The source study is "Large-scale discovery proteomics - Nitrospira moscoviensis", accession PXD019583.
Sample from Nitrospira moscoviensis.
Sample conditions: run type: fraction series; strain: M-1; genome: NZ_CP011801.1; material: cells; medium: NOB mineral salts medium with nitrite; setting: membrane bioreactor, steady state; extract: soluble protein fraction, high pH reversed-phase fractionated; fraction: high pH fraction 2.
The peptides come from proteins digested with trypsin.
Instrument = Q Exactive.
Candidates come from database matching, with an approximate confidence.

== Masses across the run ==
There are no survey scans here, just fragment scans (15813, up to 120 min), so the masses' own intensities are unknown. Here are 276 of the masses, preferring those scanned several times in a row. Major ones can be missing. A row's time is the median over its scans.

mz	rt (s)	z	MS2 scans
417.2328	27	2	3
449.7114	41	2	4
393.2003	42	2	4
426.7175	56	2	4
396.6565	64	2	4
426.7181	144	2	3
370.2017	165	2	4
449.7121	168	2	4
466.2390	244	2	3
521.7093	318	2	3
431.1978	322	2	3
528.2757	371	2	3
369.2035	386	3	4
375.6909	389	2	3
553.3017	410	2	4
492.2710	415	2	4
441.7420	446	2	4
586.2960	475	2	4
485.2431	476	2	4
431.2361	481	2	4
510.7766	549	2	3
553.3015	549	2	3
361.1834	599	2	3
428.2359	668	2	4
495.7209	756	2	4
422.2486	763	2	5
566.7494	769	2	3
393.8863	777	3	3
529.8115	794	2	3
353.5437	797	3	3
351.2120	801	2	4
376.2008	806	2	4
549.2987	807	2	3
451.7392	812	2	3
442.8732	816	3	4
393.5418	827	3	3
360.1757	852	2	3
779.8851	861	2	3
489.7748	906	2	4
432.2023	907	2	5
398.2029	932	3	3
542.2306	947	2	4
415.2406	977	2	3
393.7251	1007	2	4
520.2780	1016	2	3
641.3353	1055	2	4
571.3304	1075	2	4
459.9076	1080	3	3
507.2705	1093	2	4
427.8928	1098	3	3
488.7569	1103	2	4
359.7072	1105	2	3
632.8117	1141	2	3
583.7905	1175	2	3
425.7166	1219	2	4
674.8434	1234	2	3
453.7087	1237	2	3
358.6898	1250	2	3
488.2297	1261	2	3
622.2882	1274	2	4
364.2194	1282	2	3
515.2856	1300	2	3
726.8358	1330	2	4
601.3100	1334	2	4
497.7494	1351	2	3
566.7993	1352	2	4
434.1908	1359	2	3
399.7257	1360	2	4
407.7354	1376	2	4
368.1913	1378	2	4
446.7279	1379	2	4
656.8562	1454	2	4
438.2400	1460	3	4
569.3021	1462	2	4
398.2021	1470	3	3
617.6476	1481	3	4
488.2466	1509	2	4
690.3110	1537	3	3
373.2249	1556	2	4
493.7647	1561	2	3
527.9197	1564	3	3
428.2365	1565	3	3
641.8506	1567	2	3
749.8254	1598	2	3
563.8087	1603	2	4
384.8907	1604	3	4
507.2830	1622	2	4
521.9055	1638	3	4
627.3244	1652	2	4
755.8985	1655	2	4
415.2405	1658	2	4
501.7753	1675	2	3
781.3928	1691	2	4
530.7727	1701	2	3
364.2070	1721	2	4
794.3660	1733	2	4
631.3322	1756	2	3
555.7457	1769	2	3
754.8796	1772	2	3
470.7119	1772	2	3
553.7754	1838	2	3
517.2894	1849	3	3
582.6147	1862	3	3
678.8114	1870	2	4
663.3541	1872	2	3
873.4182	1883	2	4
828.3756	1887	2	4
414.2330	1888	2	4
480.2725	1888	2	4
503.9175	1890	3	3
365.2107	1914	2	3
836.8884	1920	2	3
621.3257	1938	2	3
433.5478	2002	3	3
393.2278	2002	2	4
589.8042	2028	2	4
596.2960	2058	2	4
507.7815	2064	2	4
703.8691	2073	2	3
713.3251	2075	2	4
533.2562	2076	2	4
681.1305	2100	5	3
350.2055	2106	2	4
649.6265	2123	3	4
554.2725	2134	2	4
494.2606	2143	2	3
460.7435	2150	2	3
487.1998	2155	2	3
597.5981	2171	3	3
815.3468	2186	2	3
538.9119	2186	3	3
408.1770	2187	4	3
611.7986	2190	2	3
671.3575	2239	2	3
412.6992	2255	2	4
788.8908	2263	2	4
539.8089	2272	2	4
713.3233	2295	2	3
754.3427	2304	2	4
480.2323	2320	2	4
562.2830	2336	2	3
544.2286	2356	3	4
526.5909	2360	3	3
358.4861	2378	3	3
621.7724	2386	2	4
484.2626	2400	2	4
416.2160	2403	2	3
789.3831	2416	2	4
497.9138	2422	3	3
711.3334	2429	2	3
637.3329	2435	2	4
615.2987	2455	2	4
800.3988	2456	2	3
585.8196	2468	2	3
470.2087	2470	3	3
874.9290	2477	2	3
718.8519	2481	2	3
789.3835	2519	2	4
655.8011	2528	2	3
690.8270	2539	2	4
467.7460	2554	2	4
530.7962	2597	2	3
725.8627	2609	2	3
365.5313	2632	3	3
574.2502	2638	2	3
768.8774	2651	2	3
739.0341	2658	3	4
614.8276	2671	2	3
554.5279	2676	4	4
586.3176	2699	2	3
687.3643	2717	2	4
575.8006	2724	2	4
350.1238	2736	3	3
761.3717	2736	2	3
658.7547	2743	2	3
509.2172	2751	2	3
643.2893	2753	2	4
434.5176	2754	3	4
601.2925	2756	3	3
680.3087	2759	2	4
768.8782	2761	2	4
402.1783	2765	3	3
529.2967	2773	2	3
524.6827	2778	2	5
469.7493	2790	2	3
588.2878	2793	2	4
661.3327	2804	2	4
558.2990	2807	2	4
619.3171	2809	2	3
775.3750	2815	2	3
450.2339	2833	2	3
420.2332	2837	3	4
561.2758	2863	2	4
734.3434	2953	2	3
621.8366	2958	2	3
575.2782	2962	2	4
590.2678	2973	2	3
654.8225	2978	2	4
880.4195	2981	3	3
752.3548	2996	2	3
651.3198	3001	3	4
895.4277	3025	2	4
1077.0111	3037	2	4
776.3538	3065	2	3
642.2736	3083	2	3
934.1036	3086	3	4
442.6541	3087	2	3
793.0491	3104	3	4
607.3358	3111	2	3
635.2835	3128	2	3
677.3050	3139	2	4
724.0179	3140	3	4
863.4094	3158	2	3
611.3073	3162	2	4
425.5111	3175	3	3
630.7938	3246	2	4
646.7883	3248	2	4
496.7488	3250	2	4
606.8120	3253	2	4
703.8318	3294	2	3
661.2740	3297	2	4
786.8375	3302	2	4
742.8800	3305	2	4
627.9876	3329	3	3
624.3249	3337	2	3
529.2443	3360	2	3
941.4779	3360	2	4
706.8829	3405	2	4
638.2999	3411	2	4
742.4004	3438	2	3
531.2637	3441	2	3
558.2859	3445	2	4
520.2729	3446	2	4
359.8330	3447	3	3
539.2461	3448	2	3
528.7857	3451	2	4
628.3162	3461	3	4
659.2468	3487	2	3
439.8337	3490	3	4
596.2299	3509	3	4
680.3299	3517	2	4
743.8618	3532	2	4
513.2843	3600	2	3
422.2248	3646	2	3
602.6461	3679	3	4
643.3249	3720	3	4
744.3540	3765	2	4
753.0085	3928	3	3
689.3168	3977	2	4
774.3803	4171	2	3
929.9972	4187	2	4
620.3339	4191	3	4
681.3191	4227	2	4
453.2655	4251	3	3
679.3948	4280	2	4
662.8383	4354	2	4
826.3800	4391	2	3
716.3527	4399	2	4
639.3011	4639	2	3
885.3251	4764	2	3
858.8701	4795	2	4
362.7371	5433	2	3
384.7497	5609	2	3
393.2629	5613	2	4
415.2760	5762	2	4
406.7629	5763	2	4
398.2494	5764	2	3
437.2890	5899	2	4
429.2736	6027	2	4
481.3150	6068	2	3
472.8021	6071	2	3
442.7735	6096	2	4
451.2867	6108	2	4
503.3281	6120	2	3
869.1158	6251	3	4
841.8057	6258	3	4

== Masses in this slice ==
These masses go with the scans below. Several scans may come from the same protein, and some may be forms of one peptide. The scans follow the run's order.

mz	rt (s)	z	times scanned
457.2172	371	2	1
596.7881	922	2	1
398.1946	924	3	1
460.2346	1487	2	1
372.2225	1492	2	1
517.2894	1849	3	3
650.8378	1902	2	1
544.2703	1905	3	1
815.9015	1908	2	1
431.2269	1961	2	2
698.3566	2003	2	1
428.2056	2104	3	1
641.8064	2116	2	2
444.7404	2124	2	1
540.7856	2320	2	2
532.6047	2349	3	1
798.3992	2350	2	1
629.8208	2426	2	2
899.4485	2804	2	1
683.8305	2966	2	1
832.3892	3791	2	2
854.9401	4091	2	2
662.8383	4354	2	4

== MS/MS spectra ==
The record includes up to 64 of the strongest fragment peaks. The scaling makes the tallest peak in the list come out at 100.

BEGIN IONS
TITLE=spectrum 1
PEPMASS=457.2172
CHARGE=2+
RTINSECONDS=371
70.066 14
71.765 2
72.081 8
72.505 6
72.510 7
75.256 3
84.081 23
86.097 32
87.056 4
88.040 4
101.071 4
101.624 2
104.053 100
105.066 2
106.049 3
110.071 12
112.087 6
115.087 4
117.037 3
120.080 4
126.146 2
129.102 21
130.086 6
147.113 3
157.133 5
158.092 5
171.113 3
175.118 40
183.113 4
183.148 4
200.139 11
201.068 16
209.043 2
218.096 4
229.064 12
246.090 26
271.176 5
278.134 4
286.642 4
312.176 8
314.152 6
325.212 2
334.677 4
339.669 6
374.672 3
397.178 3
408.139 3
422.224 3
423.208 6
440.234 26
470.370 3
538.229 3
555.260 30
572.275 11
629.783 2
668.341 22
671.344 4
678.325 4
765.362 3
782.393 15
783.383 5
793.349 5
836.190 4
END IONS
Peak identities:
| m/z | ion |
|---|---|
| 175.118 | y1 |
| 312.176 | y2 |
| 440.234 | y3 |
| 555.260 | y4 |
| 278.134 | y4++ |
| 668.341 | y5 |
| 334.677 | y5++ |
| 782.393 | y6 |
| 246.090 | b2 |
| 158.092 | y1-NH3 |
| 422.224 | y3-H2O |
| 423.208 | y3-NH3 |
| 538.229 | y4-NH3 |
| 765.362 | y6-NH3 |
| 229.064 | b2-NH3 |
| 218.096 | a2 |
| 86.097 | imm L/I |
| 87.056 | imm N |
| 88.040 | imm D |
| 101.071 | imm Q |
| 104.053 | imm M |
| 110.071 | imm H |
| 112.087 | imm R-NH3 |
Sequence: MNIDQHR
Chance of being right: 99%
From: Uncharacterized protein (NITMOv2_1400, A0A0K2GB61)

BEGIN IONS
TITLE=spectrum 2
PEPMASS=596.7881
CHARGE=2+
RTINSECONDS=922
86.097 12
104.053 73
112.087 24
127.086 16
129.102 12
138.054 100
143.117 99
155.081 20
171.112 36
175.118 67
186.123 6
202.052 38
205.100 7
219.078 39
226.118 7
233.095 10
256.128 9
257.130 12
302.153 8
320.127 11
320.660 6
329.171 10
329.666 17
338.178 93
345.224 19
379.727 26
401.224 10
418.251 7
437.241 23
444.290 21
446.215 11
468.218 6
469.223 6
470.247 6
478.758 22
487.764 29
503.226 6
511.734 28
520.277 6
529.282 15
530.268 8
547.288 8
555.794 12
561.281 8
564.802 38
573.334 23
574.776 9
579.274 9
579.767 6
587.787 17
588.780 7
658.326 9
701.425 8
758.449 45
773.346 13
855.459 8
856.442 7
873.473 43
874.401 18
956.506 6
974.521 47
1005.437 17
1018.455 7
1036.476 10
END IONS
Peak identities:
| m/z | ion |
|---|---|
| 175.118 | y1 |
| 418.251 | y3 |
| 547.288 | y4 |
| 338.178 | y5++ |
| 446.215 | y7++ |
| 511.734 | y8++ |
| 171.112 | b2 |
| 302.153 | b3 |
| 1018.455 | b9 |
| 401.224 | y3-NH3 |
| 529.282 | y4-H2O |
| 530.268 | y4-NH3 |
| 658.326 | y5-NH3 |
| 329.171 | y5-H2O++ |
| 329.666 | y5-NH3++ |
| 773.346 | y6-NH3 |
| 874.401 | y7-NH3 |
| 1005.437 | y8-NH3 |
| 503.226 | y8-NH3++ |
| 143.117 | a2 |
| 587.787 | prec-H2O++ |
| 205.100 | MT-CO internal |
| 233.095 | MT internal |
| 86.097 | imm L/I |
| 104.053 | imm M |
| 112.087 | imm R-NH3 |
Sequence: GIMTDQESRR
Chance of being right: 99%
From: Small ribosomal subunit protein uS8 (rpsH, A0A0K2G9M0)

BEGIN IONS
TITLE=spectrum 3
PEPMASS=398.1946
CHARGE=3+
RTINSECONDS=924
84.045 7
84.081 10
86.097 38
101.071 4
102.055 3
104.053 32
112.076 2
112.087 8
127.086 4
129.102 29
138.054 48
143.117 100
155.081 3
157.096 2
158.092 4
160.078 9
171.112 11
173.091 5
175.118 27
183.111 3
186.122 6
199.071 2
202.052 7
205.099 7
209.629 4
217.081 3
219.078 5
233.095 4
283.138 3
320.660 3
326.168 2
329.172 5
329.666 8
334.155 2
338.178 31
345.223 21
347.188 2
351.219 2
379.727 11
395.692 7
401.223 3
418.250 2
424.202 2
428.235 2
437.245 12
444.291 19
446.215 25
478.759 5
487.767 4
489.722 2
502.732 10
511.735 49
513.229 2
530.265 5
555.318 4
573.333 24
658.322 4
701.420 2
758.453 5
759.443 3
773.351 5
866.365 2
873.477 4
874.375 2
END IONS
The same neutral mass as scan 2, in a different charge state and at about the same time. Recurring here: that scan's b2, y1, y3, y5++, y7++ and y8++.
Peak identities:
| m/z | ion |
|---|---|
| 175.118 | y1 |
| 418.250 | y3 |
| 209.629 | y3++ |
| 338.178 | y5++ |
| 395.692 | y6++ |
| 446.215 | y7++ |
| 511.735 | y8++ |
| 171.112 | b2 |
| 158.092 | y1-NH3 |
| 401.223 | y3-NH3 |
| 530.265 | y4-NH3 |
| 658.322 | y5-NH3 |
| 329.172 | y5-H2O++ |
| 329.666 | y5-NH3++ |
| 773.351 | y6-NH3 |
| 502.732 | y8-H2O++ |
| 143.117 | a2 |
| 199.071 | TD-H2O internal |
| 205.099 | MT-CO internal |
| 217.081 | TD internal |
| 233.095 | MT internal |
| 84.045 | imm E-H2O |
| 86.097 | imm L/I |
| 101.071 | imm Q |
| 102.055 | imm E |
| 104.053 | imm M |
| 112.087 | imm R-NH3 |
Sequence: GIMTDQESRR
Chance of being right: 99%
From: Small ribosomal subunit protein uS8 (rpsH, A0A0K2G9M0)

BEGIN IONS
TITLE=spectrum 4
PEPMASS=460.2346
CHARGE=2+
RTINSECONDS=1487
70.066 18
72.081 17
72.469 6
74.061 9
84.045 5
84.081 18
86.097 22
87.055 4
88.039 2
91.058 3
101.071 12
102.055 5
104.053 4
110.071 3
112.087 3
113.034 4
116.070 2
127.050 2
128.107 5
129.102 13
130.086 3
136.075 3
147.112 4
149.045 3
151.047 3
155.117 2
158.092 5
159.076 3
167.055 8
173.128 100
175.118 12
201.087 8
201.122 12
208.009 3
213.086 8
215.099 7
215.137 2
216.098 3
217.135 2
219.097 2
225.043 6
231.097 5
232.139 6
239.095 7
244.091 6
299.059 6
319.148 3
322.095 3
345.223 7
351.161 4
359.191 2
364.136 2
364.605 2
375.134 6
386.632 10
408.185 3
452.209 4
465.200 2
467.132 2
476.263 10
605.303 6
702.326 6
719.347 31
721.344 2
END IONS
Peak identities:
| m/z | ion |
|---|---|
| 175.118 | y1 |
| 232.139 | y2 |
| 345.223 | y3 |
| 476.263 | y4 |
| 605.303 | y5 |
| 719.347 | y6 |
| 201.122 | b2 |
| 158.092 | y1-NH3 |
| 702.326 | y6-NH3 |
| 74.061 | a1 |
| 173.128 | a2 |
| 216.098 | NE-CO internal |
| 244.091 | NE internal |
| 375.134 | NEM internal |
| 72.081 | imm V |
| 84.045 | imm E-H2O |
| 86.097 | imm L/I |
| 87.055 | imm N |
| 102.055 | imm E |
| 104.053 | imm M |
| 112.087 | imm R-NH3 |
Sequence: TVNEMIGR
Chance of being right: 99%
From: Glutamate synthase [NADPH] large chain (gltB, A0A0K2GHL8)

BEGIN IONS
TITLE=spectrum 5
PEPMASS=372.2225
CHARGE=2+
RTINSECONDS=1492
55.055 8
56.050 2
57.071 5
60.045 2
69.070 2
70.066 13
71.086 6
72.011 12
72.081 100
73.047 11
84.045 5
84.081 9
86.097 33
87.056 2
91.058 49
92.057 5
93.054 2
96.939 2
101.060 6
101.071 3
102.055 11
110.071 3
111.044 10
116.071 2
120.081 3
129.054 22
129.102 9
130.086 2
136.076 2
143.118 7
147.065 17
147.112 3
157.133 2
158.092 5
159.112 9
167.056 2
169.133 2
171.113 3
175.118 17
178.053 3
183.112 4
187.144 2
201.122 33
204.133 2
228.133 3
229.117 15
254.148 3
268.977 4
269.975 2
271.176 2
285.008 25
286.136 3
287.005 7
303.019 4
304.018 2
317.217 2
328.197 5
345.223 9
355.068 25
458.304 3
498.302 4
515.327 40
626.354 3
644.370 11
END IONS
Peak identities:
| m/z | ion |
|---|---|
| 175.118 | y1 |
| 345.223 | y3 |
| 458.304 | y4 |
| 515.327 | y5 |
| 644.370 | y6 |
| 229.117 | b2 |
| 286.136 | b3 |
| 158.092 | y1-NH3 |
| 271.176 | y2-NH3 |
| 328.197 | y3-NH3 |
| 498.302 | y5-NH3 |
| 626.354 | y6-H2O |
| 201.122 | a2 |
| 143.118 | GI-CO internal |
| 171.113 | GI internal |
| 228.133 | GIG internal |
| 72.081 | imm V |
| 84.045 | imm E-H2O |
| 86.097 | imm L/I |
| 102.055 | imm E |
Sequence: VEGIGIR
Chance of being right: 99%
From: Glutamate synthase [NADPH] large chain (gltB, A0A0K2GHL8)

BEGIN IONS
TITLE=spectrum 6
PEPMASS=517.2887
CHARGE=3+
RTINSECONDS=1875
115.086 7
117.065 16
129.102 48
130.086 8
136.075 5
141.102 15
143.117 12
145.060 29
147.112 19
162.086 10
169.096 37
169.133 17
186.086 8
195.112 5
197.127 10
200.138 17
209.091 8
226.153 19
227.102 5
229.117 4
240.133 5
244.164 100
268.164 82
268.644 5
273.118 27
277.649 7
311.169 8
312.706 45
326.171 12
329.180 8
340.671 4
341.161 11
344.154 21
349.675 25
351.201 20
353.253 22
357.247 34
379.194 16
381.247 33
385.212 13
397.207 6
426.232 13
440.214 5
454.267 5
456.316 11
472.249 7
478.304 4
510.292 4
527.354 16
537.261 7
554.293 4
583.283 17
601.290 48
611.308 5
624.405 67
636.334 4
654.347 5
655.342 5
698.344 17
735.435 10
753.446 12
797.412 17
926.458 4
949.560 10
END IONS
Peak identities:
| m/z | ion |
|---|---|
| 147.112 | y1 |
| 244.164 | y2 |
| 357.247 | y3 |
| 456.316 | y4 |
| 527.354 | y5 |
| 624.405 | y6 |
| 312.706 | y6++ |
| 753.446 | y7 |
| 949.560 | y9 |
| 145.060 | b2 |
| 273.118 | b3 |
| 344.154 | b4 |
| 472.249 | b5 |
| 601.290 | b6 |
| 698.344 | b7 |
| 349.675 | b7++ |
| 797.412 | b8 |
| 926.458 | b9 |
| 129.102 | y1-H2O |
| 130.086 | y1-NH3 |
| 226.153 | y2-H2O |
| 735.435 | y7-H2O |
| 583.283 | b6-H2O |
| 340.671 | b7-H2O++ |
| 341.161 | b7-NH3++ |
| 117.065 | a2 |
| 141.102 | PA-CO internal |
| 169.096 | PA internal |
| 169.133 | PV-CO internal |
| 186.086 | GQ internal |
| 197.127 | PV internal |
| 200.138 | AK internal |
| 209.091 | EP-H2O internal |
| 227.102 | EP internal |
| 229.117 | VE internal |
| 268.164 | PAV internal |
| 311.169 | AKE-H2O internal |
| 326.171 | EPV internal |
| 329.180 | AKE internal |
| 381.247 | PAVL internal |
| 397.207 | VEPA internal |
| 426.232 | AKEP internal |
| 454.267 | KEPV internal |
| 478.304 | PAVLP internal |
Sequence: SGQAKEPVEPAVLPK
Chance of being right: 99%
From: ATP citrate lyase, alpha subunit (aclA, A0A0K2G940)

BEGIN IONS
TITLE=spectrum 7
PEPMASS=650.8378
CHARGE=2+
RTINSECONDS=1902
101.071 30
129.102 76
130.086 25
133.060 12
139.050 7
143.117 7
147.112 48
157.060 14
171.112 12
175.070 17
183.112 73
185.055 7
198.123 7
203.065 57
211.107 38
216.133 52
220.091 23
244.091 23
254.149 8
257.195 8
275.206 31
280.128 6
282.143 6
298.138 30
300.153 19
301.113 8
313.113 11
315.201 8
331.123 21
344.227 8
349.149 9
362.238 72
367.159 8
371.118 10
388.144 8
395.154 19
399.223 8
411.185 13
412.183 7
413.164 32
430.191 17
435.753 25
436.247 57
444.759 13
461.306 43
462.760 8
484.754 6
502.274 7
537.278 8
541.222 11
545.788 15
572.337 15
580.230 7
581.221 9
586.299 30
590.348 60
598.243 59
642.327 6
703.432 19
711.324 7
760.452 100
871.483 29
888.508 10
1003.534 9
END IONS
Peak identities:
| m/z | ion |
|---|---|
| 147.112 | y1 |
| 275.206 | y2 |
| 362.238 | y3 |
| 461.306 | y4 |
| 590.348 | y5 |
| 703.432 | y6 |
| 760.452 | y7 |
| 888.508 | y8 |
| 444.759 | y8++ |
| 1003.534 | y9 |
| 502.274 | y9++ |
| 545.788 | y10++ |
| 211.107 | b2 |
| 298.138 | b3 |
| 413.164 | b4 |
| 541.222 | b5 |
| 598.243 | b6 |
| 711.324 | b7 |
| 129.102 | y1-H2O |
| 130.086 | y1-NH3 |
| 257.195 | y2-H2O |
| 344.227 | y3-H2O |
| 572.337 | y5-H2O |
| 871.483 | y8-NH3 |
| 435.753 | y8-H2O++ |
| 436.247 | y8-NH3++ |
| 537.278 | y10-NH3++ |
| 280.128 | b3-H2O |
| 395.154 | b4-H2O |
| 580.230 | b6-H2O |
| 581.221 | b6-NH3 |
| 183.112 | a2 |
| 642.327 | prec-NH3++ |
| 143.117 | GI-CO internal |
| 171.112 | GI internal |
| 175.070 | SD-CO internal |
| 185.055 | SD-H2O internal |
| 198.123 | SK-H2O internal |
| 203.065 | SD internal |
| 216.133 | SK internal |
| 244.091 | DQ internal |
| 282.143 | GIE-H2O internal |
| 300.153 | GIE internal |
| 301.113 | DQG internal |
| 313.113 | SDQ-H2O internal |
| 315.201 | VSK internal |
| 331.123 | SDQ internal |
| 388.144 | SDQG internal |
| 399.223 | GIEV internal |
| 430.191 | VSDQ internal |
| 101.071 | imm Q |
Sequence: [Gln->pyro-Glu]-QVSDQGIEVSKK
Chance of being right: 99%
From: Uncharacterized protein (NITMOv2_3600, A0A0K2GHA6)

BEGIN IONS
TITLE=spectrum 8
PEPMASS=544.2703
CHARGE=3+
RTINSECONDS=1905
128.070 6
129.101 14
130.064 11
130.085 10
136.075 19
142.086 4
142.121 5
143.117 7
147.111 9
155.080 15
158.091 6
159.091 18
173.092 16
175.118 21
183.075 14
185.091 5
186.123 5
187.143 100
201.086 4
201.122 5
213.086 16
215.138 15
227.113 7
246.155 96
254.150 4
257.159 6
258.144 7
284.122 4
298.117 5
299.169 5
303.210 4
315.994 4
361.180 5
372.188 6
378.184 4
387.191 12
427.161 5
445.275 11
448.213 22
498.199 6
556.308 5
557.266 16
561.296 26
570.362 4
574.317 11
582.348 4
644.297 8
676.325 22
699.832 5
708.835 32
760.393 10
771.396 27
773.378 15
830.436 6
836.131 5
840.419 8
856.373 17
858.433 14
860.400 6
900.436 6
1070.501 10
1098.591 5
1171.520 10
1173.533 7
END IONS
Peak identities:
| m/z | ion |
|---|---|
| 175.118 | y1 |
| 246.155 | y2 |
| 361.180 | y3 |
| 448.213 | y4 |
| 561.296 | y5 |
| 676.325 | y6 |
| 773.378 | y7 |
| 387.191 | y7++ |
| 860.400 | y8 |
| 1173.533 | y11 |
| 708.835 | y13++ |
| 215.138 | b2 |
| 771.396 | b7 |
| 858.433 | b8 |
| 1070.501 | b10 |
| 158.091 | y1-NH3 |
| 378.184 | y7-H2O++ |
| 699.832 | y13-H2O++ |
| 840.419 | b8-H2O |
| 187.143 | a2 |
| 830.436 | a8 |
| 185.091 | SP internal |
| 201.122 | IS internal |
| 213.086 | PD internal |
Sequence: TISRPTDSPDISDAR
Chance of being right: 99%
From: Nitroreductase domain-containing protein (NITMOv2_2442, A0A0K2GD22)

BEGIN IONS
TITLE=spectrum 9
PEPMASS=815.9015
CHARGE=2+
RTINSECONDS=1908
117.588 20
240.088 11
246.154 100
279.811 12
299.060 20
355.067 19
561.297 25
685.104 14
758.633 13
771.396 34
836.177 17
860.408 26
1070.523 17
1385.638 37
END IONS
The same neutral mass as scan 8, in a different charge state and at about the same time. Recurring here: scan 8's b7, y2, y5 and y8.
Peak identities:
| m/z | ion |
|---|---|
| 246.154 | y2 |
| 561.297 | y5 |
| 860.408 | y8 |
| 771.396 | b7 |
| 1385.638 | b13 |
Sequence: TISRPTDSPDISDAR
Chance of being right: 60%
Could also be: another sequence or form, 40%
From: Nitroreductase domain-containing protein (NITMOv2_2442, A0A0K2GD22), if the peptide is right

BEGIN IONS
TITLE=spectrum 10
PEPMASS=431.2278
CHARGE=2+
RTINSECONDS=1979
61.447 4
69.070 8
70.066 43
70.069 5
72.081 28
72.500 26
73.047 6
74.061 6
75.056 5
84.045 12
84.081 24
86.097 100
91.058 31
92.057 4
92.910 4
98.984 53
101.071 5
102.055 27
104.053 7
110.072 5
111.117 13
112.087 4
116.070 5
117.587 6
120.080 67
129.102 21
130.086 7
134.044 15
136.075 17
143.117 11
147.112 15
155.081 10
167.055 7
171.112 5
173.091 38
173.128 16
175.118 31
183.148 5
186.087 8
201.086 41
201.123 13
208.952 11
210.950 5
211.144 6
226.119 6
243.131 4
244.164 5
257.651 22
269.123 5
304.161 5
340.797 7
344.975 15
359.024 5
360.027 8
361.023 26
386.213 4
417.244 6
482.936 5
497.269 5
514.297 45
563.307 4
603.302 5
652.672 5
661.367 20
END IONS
Peak identities:
| m/z | ion |
|---|---|
| 175.118 | y1 |
| 304.161 | y2 |
| 417.244 | y3 |
| 514.297 | y4 |
| 257.651 | y4++ |
| 661.367 | y5 |
| 201.086 | b2 |
| 497.269 | y4-NH3 |
| 173.091 | a2 |
| 183.148 | PI-CO internal |
| 211.144 | PI internal |
| 243.131 | IE internal |
| 70.066 | imm P |
| 84.045 | imm E-H2O |
| 86.097 | imm L/I |
| 102.055 | imm E |
| 112.087 | imm R-NH3 |
| 120.080 | imm F |
Sequence: AEFPIER
Chance of being right: 70%
Could also be: another sequence or form, 30%
From: Nitroreductase domain-containing protein (NITMOv2_2442, A0A0K2GD22), if the peptide is right

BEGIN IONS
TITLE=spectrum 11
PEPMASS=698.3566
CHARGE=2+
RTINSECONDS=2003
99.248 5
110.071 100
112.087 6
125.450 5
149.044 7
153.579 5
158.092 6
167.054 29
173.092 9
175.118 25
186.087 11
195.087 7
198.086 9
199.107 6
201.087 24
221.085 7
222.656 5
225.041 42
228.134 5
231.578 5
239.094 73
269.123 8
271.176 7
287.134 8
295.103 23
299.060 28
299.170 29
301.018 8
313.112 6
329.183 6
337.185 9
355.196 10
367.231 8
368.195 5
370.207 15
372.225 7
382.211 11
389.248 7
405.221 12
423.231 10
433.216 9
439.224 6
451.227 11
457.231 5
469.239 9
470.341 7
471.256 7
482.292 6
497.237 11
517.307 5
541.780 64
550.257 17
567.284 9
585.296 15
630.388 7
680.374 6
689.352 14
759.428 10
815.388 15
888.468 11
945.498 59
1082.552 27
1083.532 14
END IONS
Peak identities:
| m/z | ion |
|---|---|
| 175.118 | y1 |
| 389.248 | y3 |
| 517.307 | y4 |
| 630.388 | y5 |
| 759.428 | y6 |
| 888.468 | y7 |
| 945.498 | y8 |
| 1082.552 | y9 |
| 541.780 | y9++ |
| 201.087 | b2 |
| 451.227 | b4 |
| 158.092 | y1-NH3 |
| 271.176 | y2-NH3 |
| 372.225 | y3-NH3 |
| 433.216 | b4-H2O |
| 173.092 | a2 |
| 423.231 | a4 |
| 689.352 | prec-H2O++ |
| 195.087 | HG internal |
| 110.071 | imm H |
| 112.087 | imm R-NH3 |
Sequence: EAIHGEEIQTLR
Chance of being right: 90%
From: Bifunctional Phosphomannomutase/phosphoglucomutase (manB, A0A0K2GFY5)

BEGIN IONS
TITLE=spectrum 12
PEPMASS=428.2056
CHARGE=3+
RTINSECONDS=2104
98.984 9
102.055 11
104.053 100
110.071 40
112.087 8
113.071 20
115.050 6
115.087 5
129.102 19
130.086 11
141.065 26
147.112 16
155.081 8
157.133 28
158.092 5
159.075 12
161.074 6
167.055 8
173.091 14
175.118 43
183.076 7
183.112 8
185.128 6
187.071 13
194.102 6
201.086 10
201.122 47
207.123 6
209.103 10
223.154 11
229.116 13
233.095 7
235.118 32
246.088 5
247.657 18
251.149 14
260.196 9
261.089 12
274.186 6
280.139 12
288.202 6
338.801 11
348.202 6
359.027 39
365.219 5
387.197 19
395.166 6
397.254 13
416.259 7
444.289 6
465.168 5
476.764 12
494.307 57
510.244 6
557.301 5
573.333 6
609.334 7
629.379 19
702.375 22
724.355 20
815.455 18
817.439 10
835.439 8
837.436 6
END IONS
Peak identities:
| m/z | ion |
|---|---|
| 147.112 | y1 |
| 260.196 | y2 |
| 397.254 | y3 |
| 494.307 | y4 |
| 247.657 | y4++ |
| 609.334 | y5 |
| 724.355 | y6 |
| 837.436 | y7 |
| 115.050 | b2 |
| 246.088 | b3 |
| 129.102 | y1-H2O |
| 130.086 | y1-NH3 |
| 348.202 | PHI internal |
| 465.168 | DDPH internal |
| 102.055 | imm E |
| 104.053 | imm M |
| 110.071 | imm H |
Sequence: GGMEALDDPHIK
Chance of being right: 99%
From: ATP citrate lyase, alpha subunit (aclA, A0A0K2G940)

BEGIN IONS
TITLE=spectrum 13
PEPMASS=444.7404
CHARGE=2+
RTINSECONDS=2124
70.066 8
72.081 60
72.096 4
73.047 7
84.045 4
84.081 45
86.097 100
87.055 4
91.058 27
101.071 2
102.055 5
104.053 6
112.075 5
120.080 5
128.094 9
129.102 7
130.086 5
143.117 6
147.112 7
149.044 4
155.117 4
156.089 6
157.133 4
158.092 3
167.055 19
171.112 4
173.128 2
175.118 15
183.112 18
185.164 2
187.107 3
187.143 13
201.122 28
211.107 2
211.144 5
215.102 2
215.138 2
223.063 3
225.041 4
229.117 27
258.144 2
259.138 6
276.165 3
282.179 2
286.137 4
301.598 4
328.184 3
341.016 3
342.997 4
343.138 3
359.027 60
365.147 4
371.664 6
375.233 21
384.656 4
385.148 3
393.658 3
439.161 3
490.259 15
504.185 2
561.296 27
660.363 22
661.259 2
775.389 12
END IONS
Peak identities:
| m/z | ion |
|---|---|
| 175.118 | y1 |
| 276.165 | y2 |
| 375.233 | y3 |
| 490.259 | y4 |
| 561.296 | y5 |
| 660.363 | y6 |
| 775.389 | y7 |
| 229.117 | b2 |
| 328.184 | b3 |
| 158.092 | y1-NH3 |
| 259.138 | y2-NH3 |
| 211.107 | b2-H2O |
| 201.122 | a2 |
| 143.117 | VA-CO internal |
| 171.112 | VA internal |
| 187.107 | DV-CO internal |
| 215.102 | DV internal |
| 286.137 | DVA internal |
| 72.081 | imm V |
| 86.097 | imm L/I |
Sequence: LDVADVTR
Chance of being right: 99%
From: Sulfatase-modifying factor enzyme-like domain-containing protein (NITMOv2_4541, A0A0K2GJ04)

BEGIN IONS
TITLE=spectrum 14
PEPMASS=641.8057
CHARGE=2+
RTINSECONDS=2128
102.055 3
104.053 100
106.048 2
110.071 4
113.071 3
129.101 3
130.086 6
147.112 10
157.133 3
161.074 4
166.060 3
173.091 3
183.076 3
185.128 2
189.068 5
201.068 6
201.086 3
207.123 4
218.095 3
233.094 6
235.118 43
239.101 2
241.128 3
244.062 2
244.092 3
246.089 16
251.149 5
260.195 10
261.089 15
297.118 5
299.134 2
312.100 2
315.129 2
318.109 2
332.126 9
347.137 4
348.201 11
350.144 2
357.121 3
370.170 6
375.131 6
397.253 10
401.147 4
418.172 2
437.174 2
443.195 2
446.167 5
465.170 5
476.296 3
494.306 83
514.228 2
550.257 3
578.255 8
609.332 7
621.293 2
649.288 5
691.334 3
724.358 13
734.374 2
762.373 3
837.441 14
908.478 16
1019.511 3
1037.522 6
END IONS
Same neutral mass as scan 12, at another charge and at about the same time. Shared peaks include that scan's b3, y1, y2, y3, y4, y5, y6 and y7.
Peak identities:
| m/z | ion |
|---|---|
| 147.112 | y1 |
| 260.195 | y2 |
| 397.253 | y3 |
| 494.306 | y4 |
| 609.332 | y5 |
| 724.358 | y6 |
| 837.441 | y7 |
| 908.478 | y8 |
| 1037.522 | y9 |
| 246.089 | b3 |
| 375.131 | b4 |
| 446.167 | b5 |
| 129.101 | y1-H2O |
| 130.086 | y1-NH3 |
| 476.296 | y4-H2O |
| 1019.511 | y9-H2O |
| 357.121 | b4-H2O |
| 218.095 | a3 |
| 347.137 | a4 |
| 418.172 | a5 |
| 157.133 | AL-CO internal |
| 161.074 | GM-CO internal |
| 173.091 | EA-CO internal |
| 183.076 | EA-H2O internal |
| 185.128 | AL internal |
| 189.068 | GM internal |
| 201.086 | EA internal |
| 207.123 | PH-CO internal |
| 233.094 | ME-CO internal |
| 235.118 | PH internal |
| 251.149 | HI internal |
| 261.089 | ME internal |
| 318.109 | GME internal |
| 332.126 | MEA internal |
| 348.201 | PHI internal |
| 350.144 | DPH internal |
| 465.170 | DDPH internal |
| 102.055 | imm E |
| 104.053 | imm M |
| 110.071 | imm H |
Sequence: GGMEALDDPHIK
Chance of being right: 99%
From: ATP citrate lyase, alpha subunit (aclA, A0A0K2G940)

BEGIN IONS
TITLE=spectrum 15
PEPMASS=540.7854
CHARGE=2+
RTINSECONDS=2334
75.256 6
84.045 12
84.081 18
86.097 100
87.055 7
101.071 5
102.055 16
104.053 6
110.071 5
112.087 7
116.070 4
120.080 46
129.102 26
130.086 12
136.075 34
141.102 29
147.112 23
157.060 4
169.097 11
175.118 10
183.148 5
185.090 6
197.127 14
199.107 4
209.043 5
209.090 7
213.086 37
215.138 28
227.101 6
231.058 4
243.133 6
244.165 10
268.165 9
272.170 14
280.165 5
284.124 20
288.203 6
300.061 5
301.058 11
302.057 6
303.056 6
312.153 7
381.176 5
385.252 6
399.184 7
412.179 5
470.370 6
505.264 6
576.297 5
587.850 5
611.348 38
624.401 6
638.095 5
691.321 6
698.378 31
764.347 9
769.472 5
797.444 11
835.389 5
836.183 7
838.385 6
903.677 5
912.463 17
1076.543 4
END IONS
Peak identities:
| m/z | ion |
|---|---|
| 175.118 | y1 |
| 272.170 | y2 |
| 385.252 | y3 |
| 611.348 | y5 |
| 698.378 | y6 |
| 797.444 | y7 |
| 912.463 | y8 |
| 505.264 | y9++ |
| 169.097 | b2 |
| 284.124 | b3 |
| 141.102 | a2 |
| 312.153 | PDV internal |
| 399.184 | PDVS internal |
| 84.045 | imm E-H2O |
| 86.097 | imm L/I |
| 102.055 | imm E |
| 112.087 | imm R-NH3 |
Sequence: APDVSPEIPR
Chance of being right: 99%
From: Glutamate synthase [NADPH] large chain (gltB, A0A0K2GHL8)

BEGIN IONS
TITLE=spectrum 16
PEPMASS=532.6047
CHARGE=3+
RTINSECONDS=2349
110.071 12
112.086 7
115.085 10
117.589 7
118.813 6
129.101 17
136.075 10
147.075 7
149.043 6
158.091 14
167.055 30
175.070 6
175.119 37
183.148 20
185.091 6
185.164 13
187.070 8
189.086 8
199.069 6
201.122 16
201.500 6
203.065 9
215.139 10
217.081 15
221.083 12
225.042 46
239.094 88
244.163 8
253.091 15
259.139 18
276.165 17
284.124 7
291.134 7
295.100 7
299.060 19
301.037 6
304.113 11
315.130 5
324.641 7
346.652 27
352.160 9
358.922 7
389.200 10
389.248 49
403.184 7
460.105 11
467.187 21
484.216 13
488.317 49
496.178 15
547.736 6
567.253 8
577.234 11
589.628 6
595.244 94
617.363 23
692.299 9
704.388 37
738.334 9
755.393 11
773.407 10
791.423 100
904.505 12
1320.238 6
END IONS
Peak identities:
| m/z | ion |
|---|---|
| 175.119 | y1 |
| 276.165 | y2 |
| 389.248 | y3 |
| 488.317 | y4 |
| 617.363 | y5 |
| 704.388 | y6 |
| 791.423 | y7 |
| 904.505 | y8 |
| 352.160 | b3 |
| 467.187 | b4 |
| 595.244 | b5 |
| 692.299 | b6 |
| 346.652 | b6++ |
| 158.091 | y1-NH3 |
| 259.139 | y2-NH3 |
| 773.407 | y7-H2O |
| 577.234 | b5-H2O |
| 567.253 | a5 |
| 147.075 | SS-CO internal |
| 175.070 | SS internal |
| 189.086 | SE-CO internal |
| 199.069 | SE-H2O internal |
| 201.122 | LS internal |
| 215.139 | LT internal |
| 217.081 | SE internal |
| 253.091 | DH internal |
| 304.113 | SSE internal |
| 496.178 | DHDQ internal |
| 110.071 | imm H |
| 112.086 | imm R-NH3 |
Sequence: VDHDQPLSSEVLTR
Chance of being right: 99%
From: Putative Deoxyhypusine synthase (NITMOv2_4302, A0A0K2GII3)

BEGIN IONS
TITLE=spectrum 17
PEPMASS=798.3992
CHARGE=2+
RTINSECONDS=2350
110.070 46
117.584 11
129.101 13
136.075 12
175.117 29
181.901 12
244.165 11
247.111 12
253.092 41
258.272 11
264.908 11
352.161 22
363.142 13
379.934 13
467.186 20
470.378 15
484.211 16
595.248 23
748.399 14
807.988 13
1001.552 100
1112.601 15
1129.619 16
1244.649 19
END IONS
The same neutral mass as scan 16, in a different charge state and at about the same time. Shared peaks include that scan's b3, b4, b5 and y1.
Peak identities:
| m/z | ion |
|---|---|
| 175.117 | y1 |
| 1001.552 | y9 |
| 1129.619 | y10 |
| 1244.649 | y11 |
| 352.161 | b3 |
| 467.186 | b4 |
| 595.248 | b5 |
| 1112.601 | y10-NH3 |
| 253.092 | DH internal |
| 110.070 | imm H |
Sequence: VDHDQPLSSEVLTR
Chance of being right: 90%
From: Putative Deoxyhypusine synthase (NITMOv2_4302, A0A0K2GII3)

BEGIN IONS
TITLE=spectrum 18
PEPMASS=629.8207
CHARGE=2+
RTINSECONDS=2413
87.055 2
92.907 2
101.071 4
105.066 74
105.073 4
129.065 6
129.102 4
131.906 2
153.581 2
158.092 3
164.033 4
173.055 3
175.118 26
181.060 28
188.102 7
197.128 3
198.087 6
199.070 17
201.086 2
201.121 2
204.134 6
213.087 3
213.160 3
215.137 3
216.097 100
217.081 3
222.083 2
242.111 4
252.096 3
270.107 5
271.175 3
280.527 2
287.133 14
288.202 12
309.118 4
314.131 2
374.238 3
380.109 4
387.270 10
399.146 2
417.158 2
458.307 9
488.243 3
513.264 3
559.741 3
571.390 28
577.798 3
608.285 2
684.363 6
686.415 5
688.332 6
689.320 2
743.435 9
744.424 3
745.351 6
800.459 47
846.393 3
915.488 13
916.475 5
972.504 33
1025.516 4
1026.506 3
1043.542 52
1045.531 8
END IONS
Peak identities:
| m/z | ion |
|---|---|
| 175.118 | y1 |
| 288.202 | y2 |
| 387.270 | y3 |
| 458.307 | y4 |
| 571.390 | y5 |
| 686.415 | y6 |
| 743.435 | y7 |
| 800.459 | y8 |
| 915.488 | y9 |
| 972.504 | y10 |
| 1043.542 | y11 |
| 216.097 | b2 |
| 287.133 | b3 |
| 158.092 | y1-NH3 |
| 271.175 | y2-NH3 |
| 1026.506 | y11-NH3 |
| 513.264 | y11-H2O++ |
| 198.087 | b2-H2O |
| 199.070 | b2-NH3 |
| 270.107 | b3-NH3 |
| 188.102 | a2 |
| 129.065 | AG internal |
| 173.055 | GD internal |
| 213.160 | VL internal |
| 101.071 | imm Q |
Sequence: SQAGDGGDLAVLR
Chance of being right: 99%
From: Putative Deoxyhypusine synthase (NITMOv2_4302, A0A0K2GII3)

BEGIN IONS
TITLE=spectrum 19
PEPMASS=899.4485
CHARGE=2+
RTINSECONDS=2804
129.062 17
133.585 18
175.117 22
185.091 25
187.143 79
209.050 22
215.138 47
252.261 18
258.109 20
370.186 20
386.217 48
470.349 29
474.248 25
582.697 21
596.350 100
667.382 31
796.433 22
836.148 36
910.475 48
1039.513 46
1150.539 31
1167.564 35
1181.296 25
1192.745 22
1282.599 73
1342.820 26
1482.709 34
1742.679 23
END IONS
Peak identities:
| m/z | ion |
|---|---|
| 175.117 | y1 |
| 386.217 | y4 |
| 596.350 | y6 |
| 667.382 | y7 |
| 796.433 | y8 |
| 910.475 | y9 |
| 1039.513 | y10 |
| 1167.564 | y11 |
| 1282.599 | y12 |
| 1482.709 | y14 |
| 215.138 | b2 |
| 1150.539 | y11-NH3 |
| 187.143 | a2 |
| 258.109 | QE internal |
Sequence: TLTTVDQENEAPLGPGR
Chance of being right: 99%
From: Putative Nitrite oxidoreductase, membrane subunit (NITMOv2_4208, A0A0K2GHZ1)

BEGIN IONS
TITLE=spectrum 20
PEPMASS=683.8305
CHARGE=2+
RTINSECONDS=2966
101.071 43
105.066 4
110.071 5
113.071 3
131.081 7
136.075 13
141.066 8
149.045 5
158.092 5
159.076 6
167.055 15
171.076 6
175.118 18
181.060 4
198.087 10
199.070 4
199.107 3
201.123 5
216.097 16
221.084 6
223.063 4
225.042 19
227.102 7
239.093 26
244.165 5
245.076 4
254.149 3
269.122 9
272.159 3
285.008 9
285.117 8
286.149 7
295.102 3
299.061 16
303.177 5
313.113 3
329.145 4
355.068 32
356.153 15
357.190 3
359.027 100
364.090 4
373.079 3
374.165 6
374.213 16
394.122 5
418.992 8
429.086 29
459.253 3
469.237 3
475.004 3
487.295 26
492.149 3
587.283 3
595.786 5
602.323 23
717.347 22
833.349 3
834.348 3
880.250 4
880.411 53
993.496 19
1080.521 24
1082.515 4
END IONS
Peak identities:
| m/z | ion |
|---|---|
| 175.118 | y1 |
| 303.177 | y2 |
| 374.213 | y3 |
| 487.295 | y4 |
| 602.323 | y5 |
| 717.347 | y6 |
| 880.411 | y7 |
| 993.496 | y8 |
| 1080.521 | y9 |
| 159.076 | b2 |
| 374.165 | b4 |
| 158.092 | y1-NH3 |
| 286.149 | y2-NH3 |
| 357.190 | y3-NH3 |
| 595.786 | y10-H2O++ |
| 141.066 | b2-H2O |
| 269.122 | b3-H2O |
| 356.153 | b4-H2O |
| 469.237 | b5-H2O |
| 131.081 | a2 |
| 394.122 | YDD internal |
| 101.071 | imm Q |
| 136.075 | imm Y |
Sequence: ASQSLYDDIAQR
Chance of being right: 99%
From: Bifunctional Phosphomannomutase/phosphoglucomutase (manB, A0A0K2GFY5)

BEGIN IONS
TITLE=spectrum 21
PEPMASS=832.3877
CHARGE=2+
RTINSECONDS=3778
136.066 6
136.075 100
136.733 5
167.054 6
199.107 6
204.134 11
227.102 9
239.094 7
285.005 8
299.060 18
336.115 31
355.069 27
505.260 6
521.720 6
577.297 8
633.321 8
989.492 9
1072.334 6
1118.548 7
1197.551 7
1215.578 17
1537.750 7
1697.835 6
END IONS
Peak identities:
| m/z | ion |
|---|---|
| 204.134 | y2 |
| 505.260 | y5 |
| 633.321 | y6 |
| 989.492 | y10 |
| 1118.548 | y11 |
| 1215.578 | y12 |
| 336.115 | b3 |
| 1197.551 | y12-H2O |
| 199.107 | PE-CO internal |
| 227.102 | PE internal |
| 136.075 | imm Y |
Sequence: DGYLPEGLDAQTAEGK
Chance of being right: 90%
From: Glutamate synthase [NADPH] large chain (gltB, A0A0K2GHL8)

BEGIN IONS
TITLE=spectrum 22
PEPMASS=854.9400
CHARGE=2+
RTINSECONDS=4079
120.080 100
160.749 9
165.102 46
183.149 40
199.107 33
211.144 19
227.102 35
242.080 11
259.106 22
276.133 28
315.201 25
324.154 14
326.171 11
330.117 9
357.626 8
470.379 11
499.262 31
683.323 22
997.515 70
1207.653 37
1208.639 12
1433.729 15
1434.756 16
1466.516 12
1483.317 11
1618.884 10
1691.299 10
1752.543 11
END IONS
Peak identities:
| m/z | ion |
|---|---|
| 315.201 | y3 |
| 997.515 | y9 |
| 499.262 | y9++ |
| 1207.653 | y11 |
| 276.133 | b2 |
| 259.106 | b2-NH3 |
| 183.149 | PI-CO internal |
| 199.107 | PE-CO internal |
| 211.144 | PI internal |
| 227.102 | PE internal |
| 324.154 | PEP internal |
| 326.171 | PLD internal |
| 683.323 | PLDEVE internal |
| 120.080 | imm F |
Sequence: FQPEPIPLDEVEPAK
Chance of being right: 90%
From: Glutamate synthase [NADPH] large chain (gltB, A0A0K2GHL8)

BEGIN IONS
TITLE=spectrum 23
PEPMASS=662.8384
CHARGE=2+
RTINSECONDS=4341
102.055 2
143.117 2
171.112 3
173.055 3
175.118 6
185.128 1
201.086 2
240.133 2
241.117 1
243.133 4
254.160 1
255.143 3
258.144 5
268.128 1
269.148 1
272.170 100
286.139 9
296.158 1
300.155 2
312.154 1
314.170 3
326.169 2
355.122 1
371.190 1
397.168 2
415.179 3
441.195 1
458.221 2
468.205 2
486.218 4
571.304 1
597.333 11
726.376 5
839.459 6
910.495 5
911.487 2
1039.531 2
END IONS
Peak identities:
| m/z | ion |
|---|---|
| 175.118 | y1 |
| 272.170 | y2 |
| 597.333 | y5 |
| 726.376 | y6 |
| 839.459 | y7 |
| 910.495 | y8 |
| 1039.531 | y9 |
| 173.055 | b2 |
| 286.139 | b3 |
| 415.179 | b4 |
| 486.218 | b5 |
| 254.160 | y2-H2O |
| 255.143 | y2-NH3 |
| 268.128 | b3-H2O |
| 397.168 | b4-H2O |
| 468.205 | b5-H2O |
| 258.144 | a3 |
| 458.221 | a5 |
| 143.117 | GL-CO internal |
| 171.112 | GL internal |
| 185.128 | AL internal |
| 201.086 | EA internal |
| 243.133 | LE internal |
| 296.158 | LEA-H2O internal |
| 300.155 | GLE internal |
| 314.170 | LEA internal |
| 326.169 | PLD internal |
| 371.190 | GLEA internal |
| 102.055 | imm E |
Sequence: DGLEALEPLDPR
Chance of being right: 99%
From: Putative Deoxyhypusine synthase (NITMOv2_4302, A0A0K2GII3)

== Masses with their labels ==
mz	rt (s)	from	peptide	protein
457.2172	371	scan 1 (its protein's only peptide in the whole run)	MNIDQHR	Uncharacterized protein (A0A0K2GB61) (rests on one peptide)
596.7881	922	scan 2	GIMTDQESRR	rpsH
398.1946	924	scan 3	GIMTDQESRR	rpsH
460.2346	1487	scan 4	TVNEMIGR	gltB
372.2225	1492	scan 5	VEGIGIR	gltB
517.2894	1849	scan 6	SGQAKEPVEPAVLPK	aclA
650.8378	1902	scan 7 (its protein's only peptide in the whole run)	[Gln->pyro-Glu]-QVSDQGIEVSKK	Uncharacterized protein (A0A0K2GHA6) (rests on one peptide)
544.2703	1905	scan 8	TISRPTDSPDISDAR	Nitroreductase domain-containing protein (A0A0K2GD22)
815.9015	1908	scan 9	TISRPTDSPDISDAR (uncertain)	Nitroreductase domain-containing protein (A0A0K2GD22), if the peptide is right
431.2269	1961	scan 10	AEFPIER (uncertain)	Nitroreductase domain-containing protein (A0A0K2GD22), if the peptide is right
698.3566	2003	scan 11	EAIHGEEIQTLR	manB
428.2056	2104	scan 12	GGMEALDDPHIK	aclA
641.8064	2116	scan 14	GGMEALDDPHIK	aclA
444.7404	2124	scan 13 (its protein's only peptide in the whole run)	LDVADVTR	Sulfatase-modifying factor enzyme-like domain-containing protein (A0A0K2GJ04) (rests on one peptide)
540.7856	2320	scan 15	APDVSPEIPR	gltB
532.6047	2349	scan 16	VDHDQPLSSEVLTR	Putative Deoxyhypusine synthase (A0A0K2GII3)
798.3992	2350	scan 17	VDHDQPLSSEVLTR	Putative Deoxyhypusine synthase (A0A0K2GII3)
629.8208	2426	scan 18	SQAGDGGDLAVLR	Putative Deoxyhypusine synthase (A0A0K2GII3)
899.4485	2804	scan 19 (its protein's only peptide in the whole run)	TLTTVDQENEAPLGPGR	Putative Nitrite oxidoreductase, membrane subunit (A0A0K2GHZ1) (rests on one peptide)
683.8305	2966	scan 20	ASQSLYDDIAQR	manB
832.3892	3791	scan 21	DGYLPEGLDAQTAEGK	gltB
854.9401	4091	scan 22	FQPEPIPLDEVEPAK	gltB
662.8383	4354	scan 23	DGLEALEPLDPR	Putative Deoxyhypusine synthase (A0A0K2GII3)

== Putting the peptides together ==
- Scans 4, 5, 15, 21 and 22: 5 peptides of Glutamate synthase [NADPH] large chain (gltB, A0A0K2GHL8). These scans cover residues 704-719, 770-776, 860-874, 1184-1191 and 1217-1226 of its 1506 residues.
- Scans 6, 12 and 14: 2 peptides of ATP citrate lyase, alpha subunit (aclA, A0A0K2G940). These scans cover residues 94-105 and 321-335 of its 606 residues.
- Scans 11 and 20: 2 peptides of Bifunctional Phosphomannomutase/phosphoglucomutase (manB, A0A0K2GFY5). These scans cover residues 114-125 and 278-289 of its 477 residues.
- Scans 16, 17, 18 and 23: 3 peptides of Putative Deoxyhypusine synthase (NITMOv2_4302, A0A0K2GII3). These scans cover residues 12-23, 155-168 and 222-234 of its 368 residues.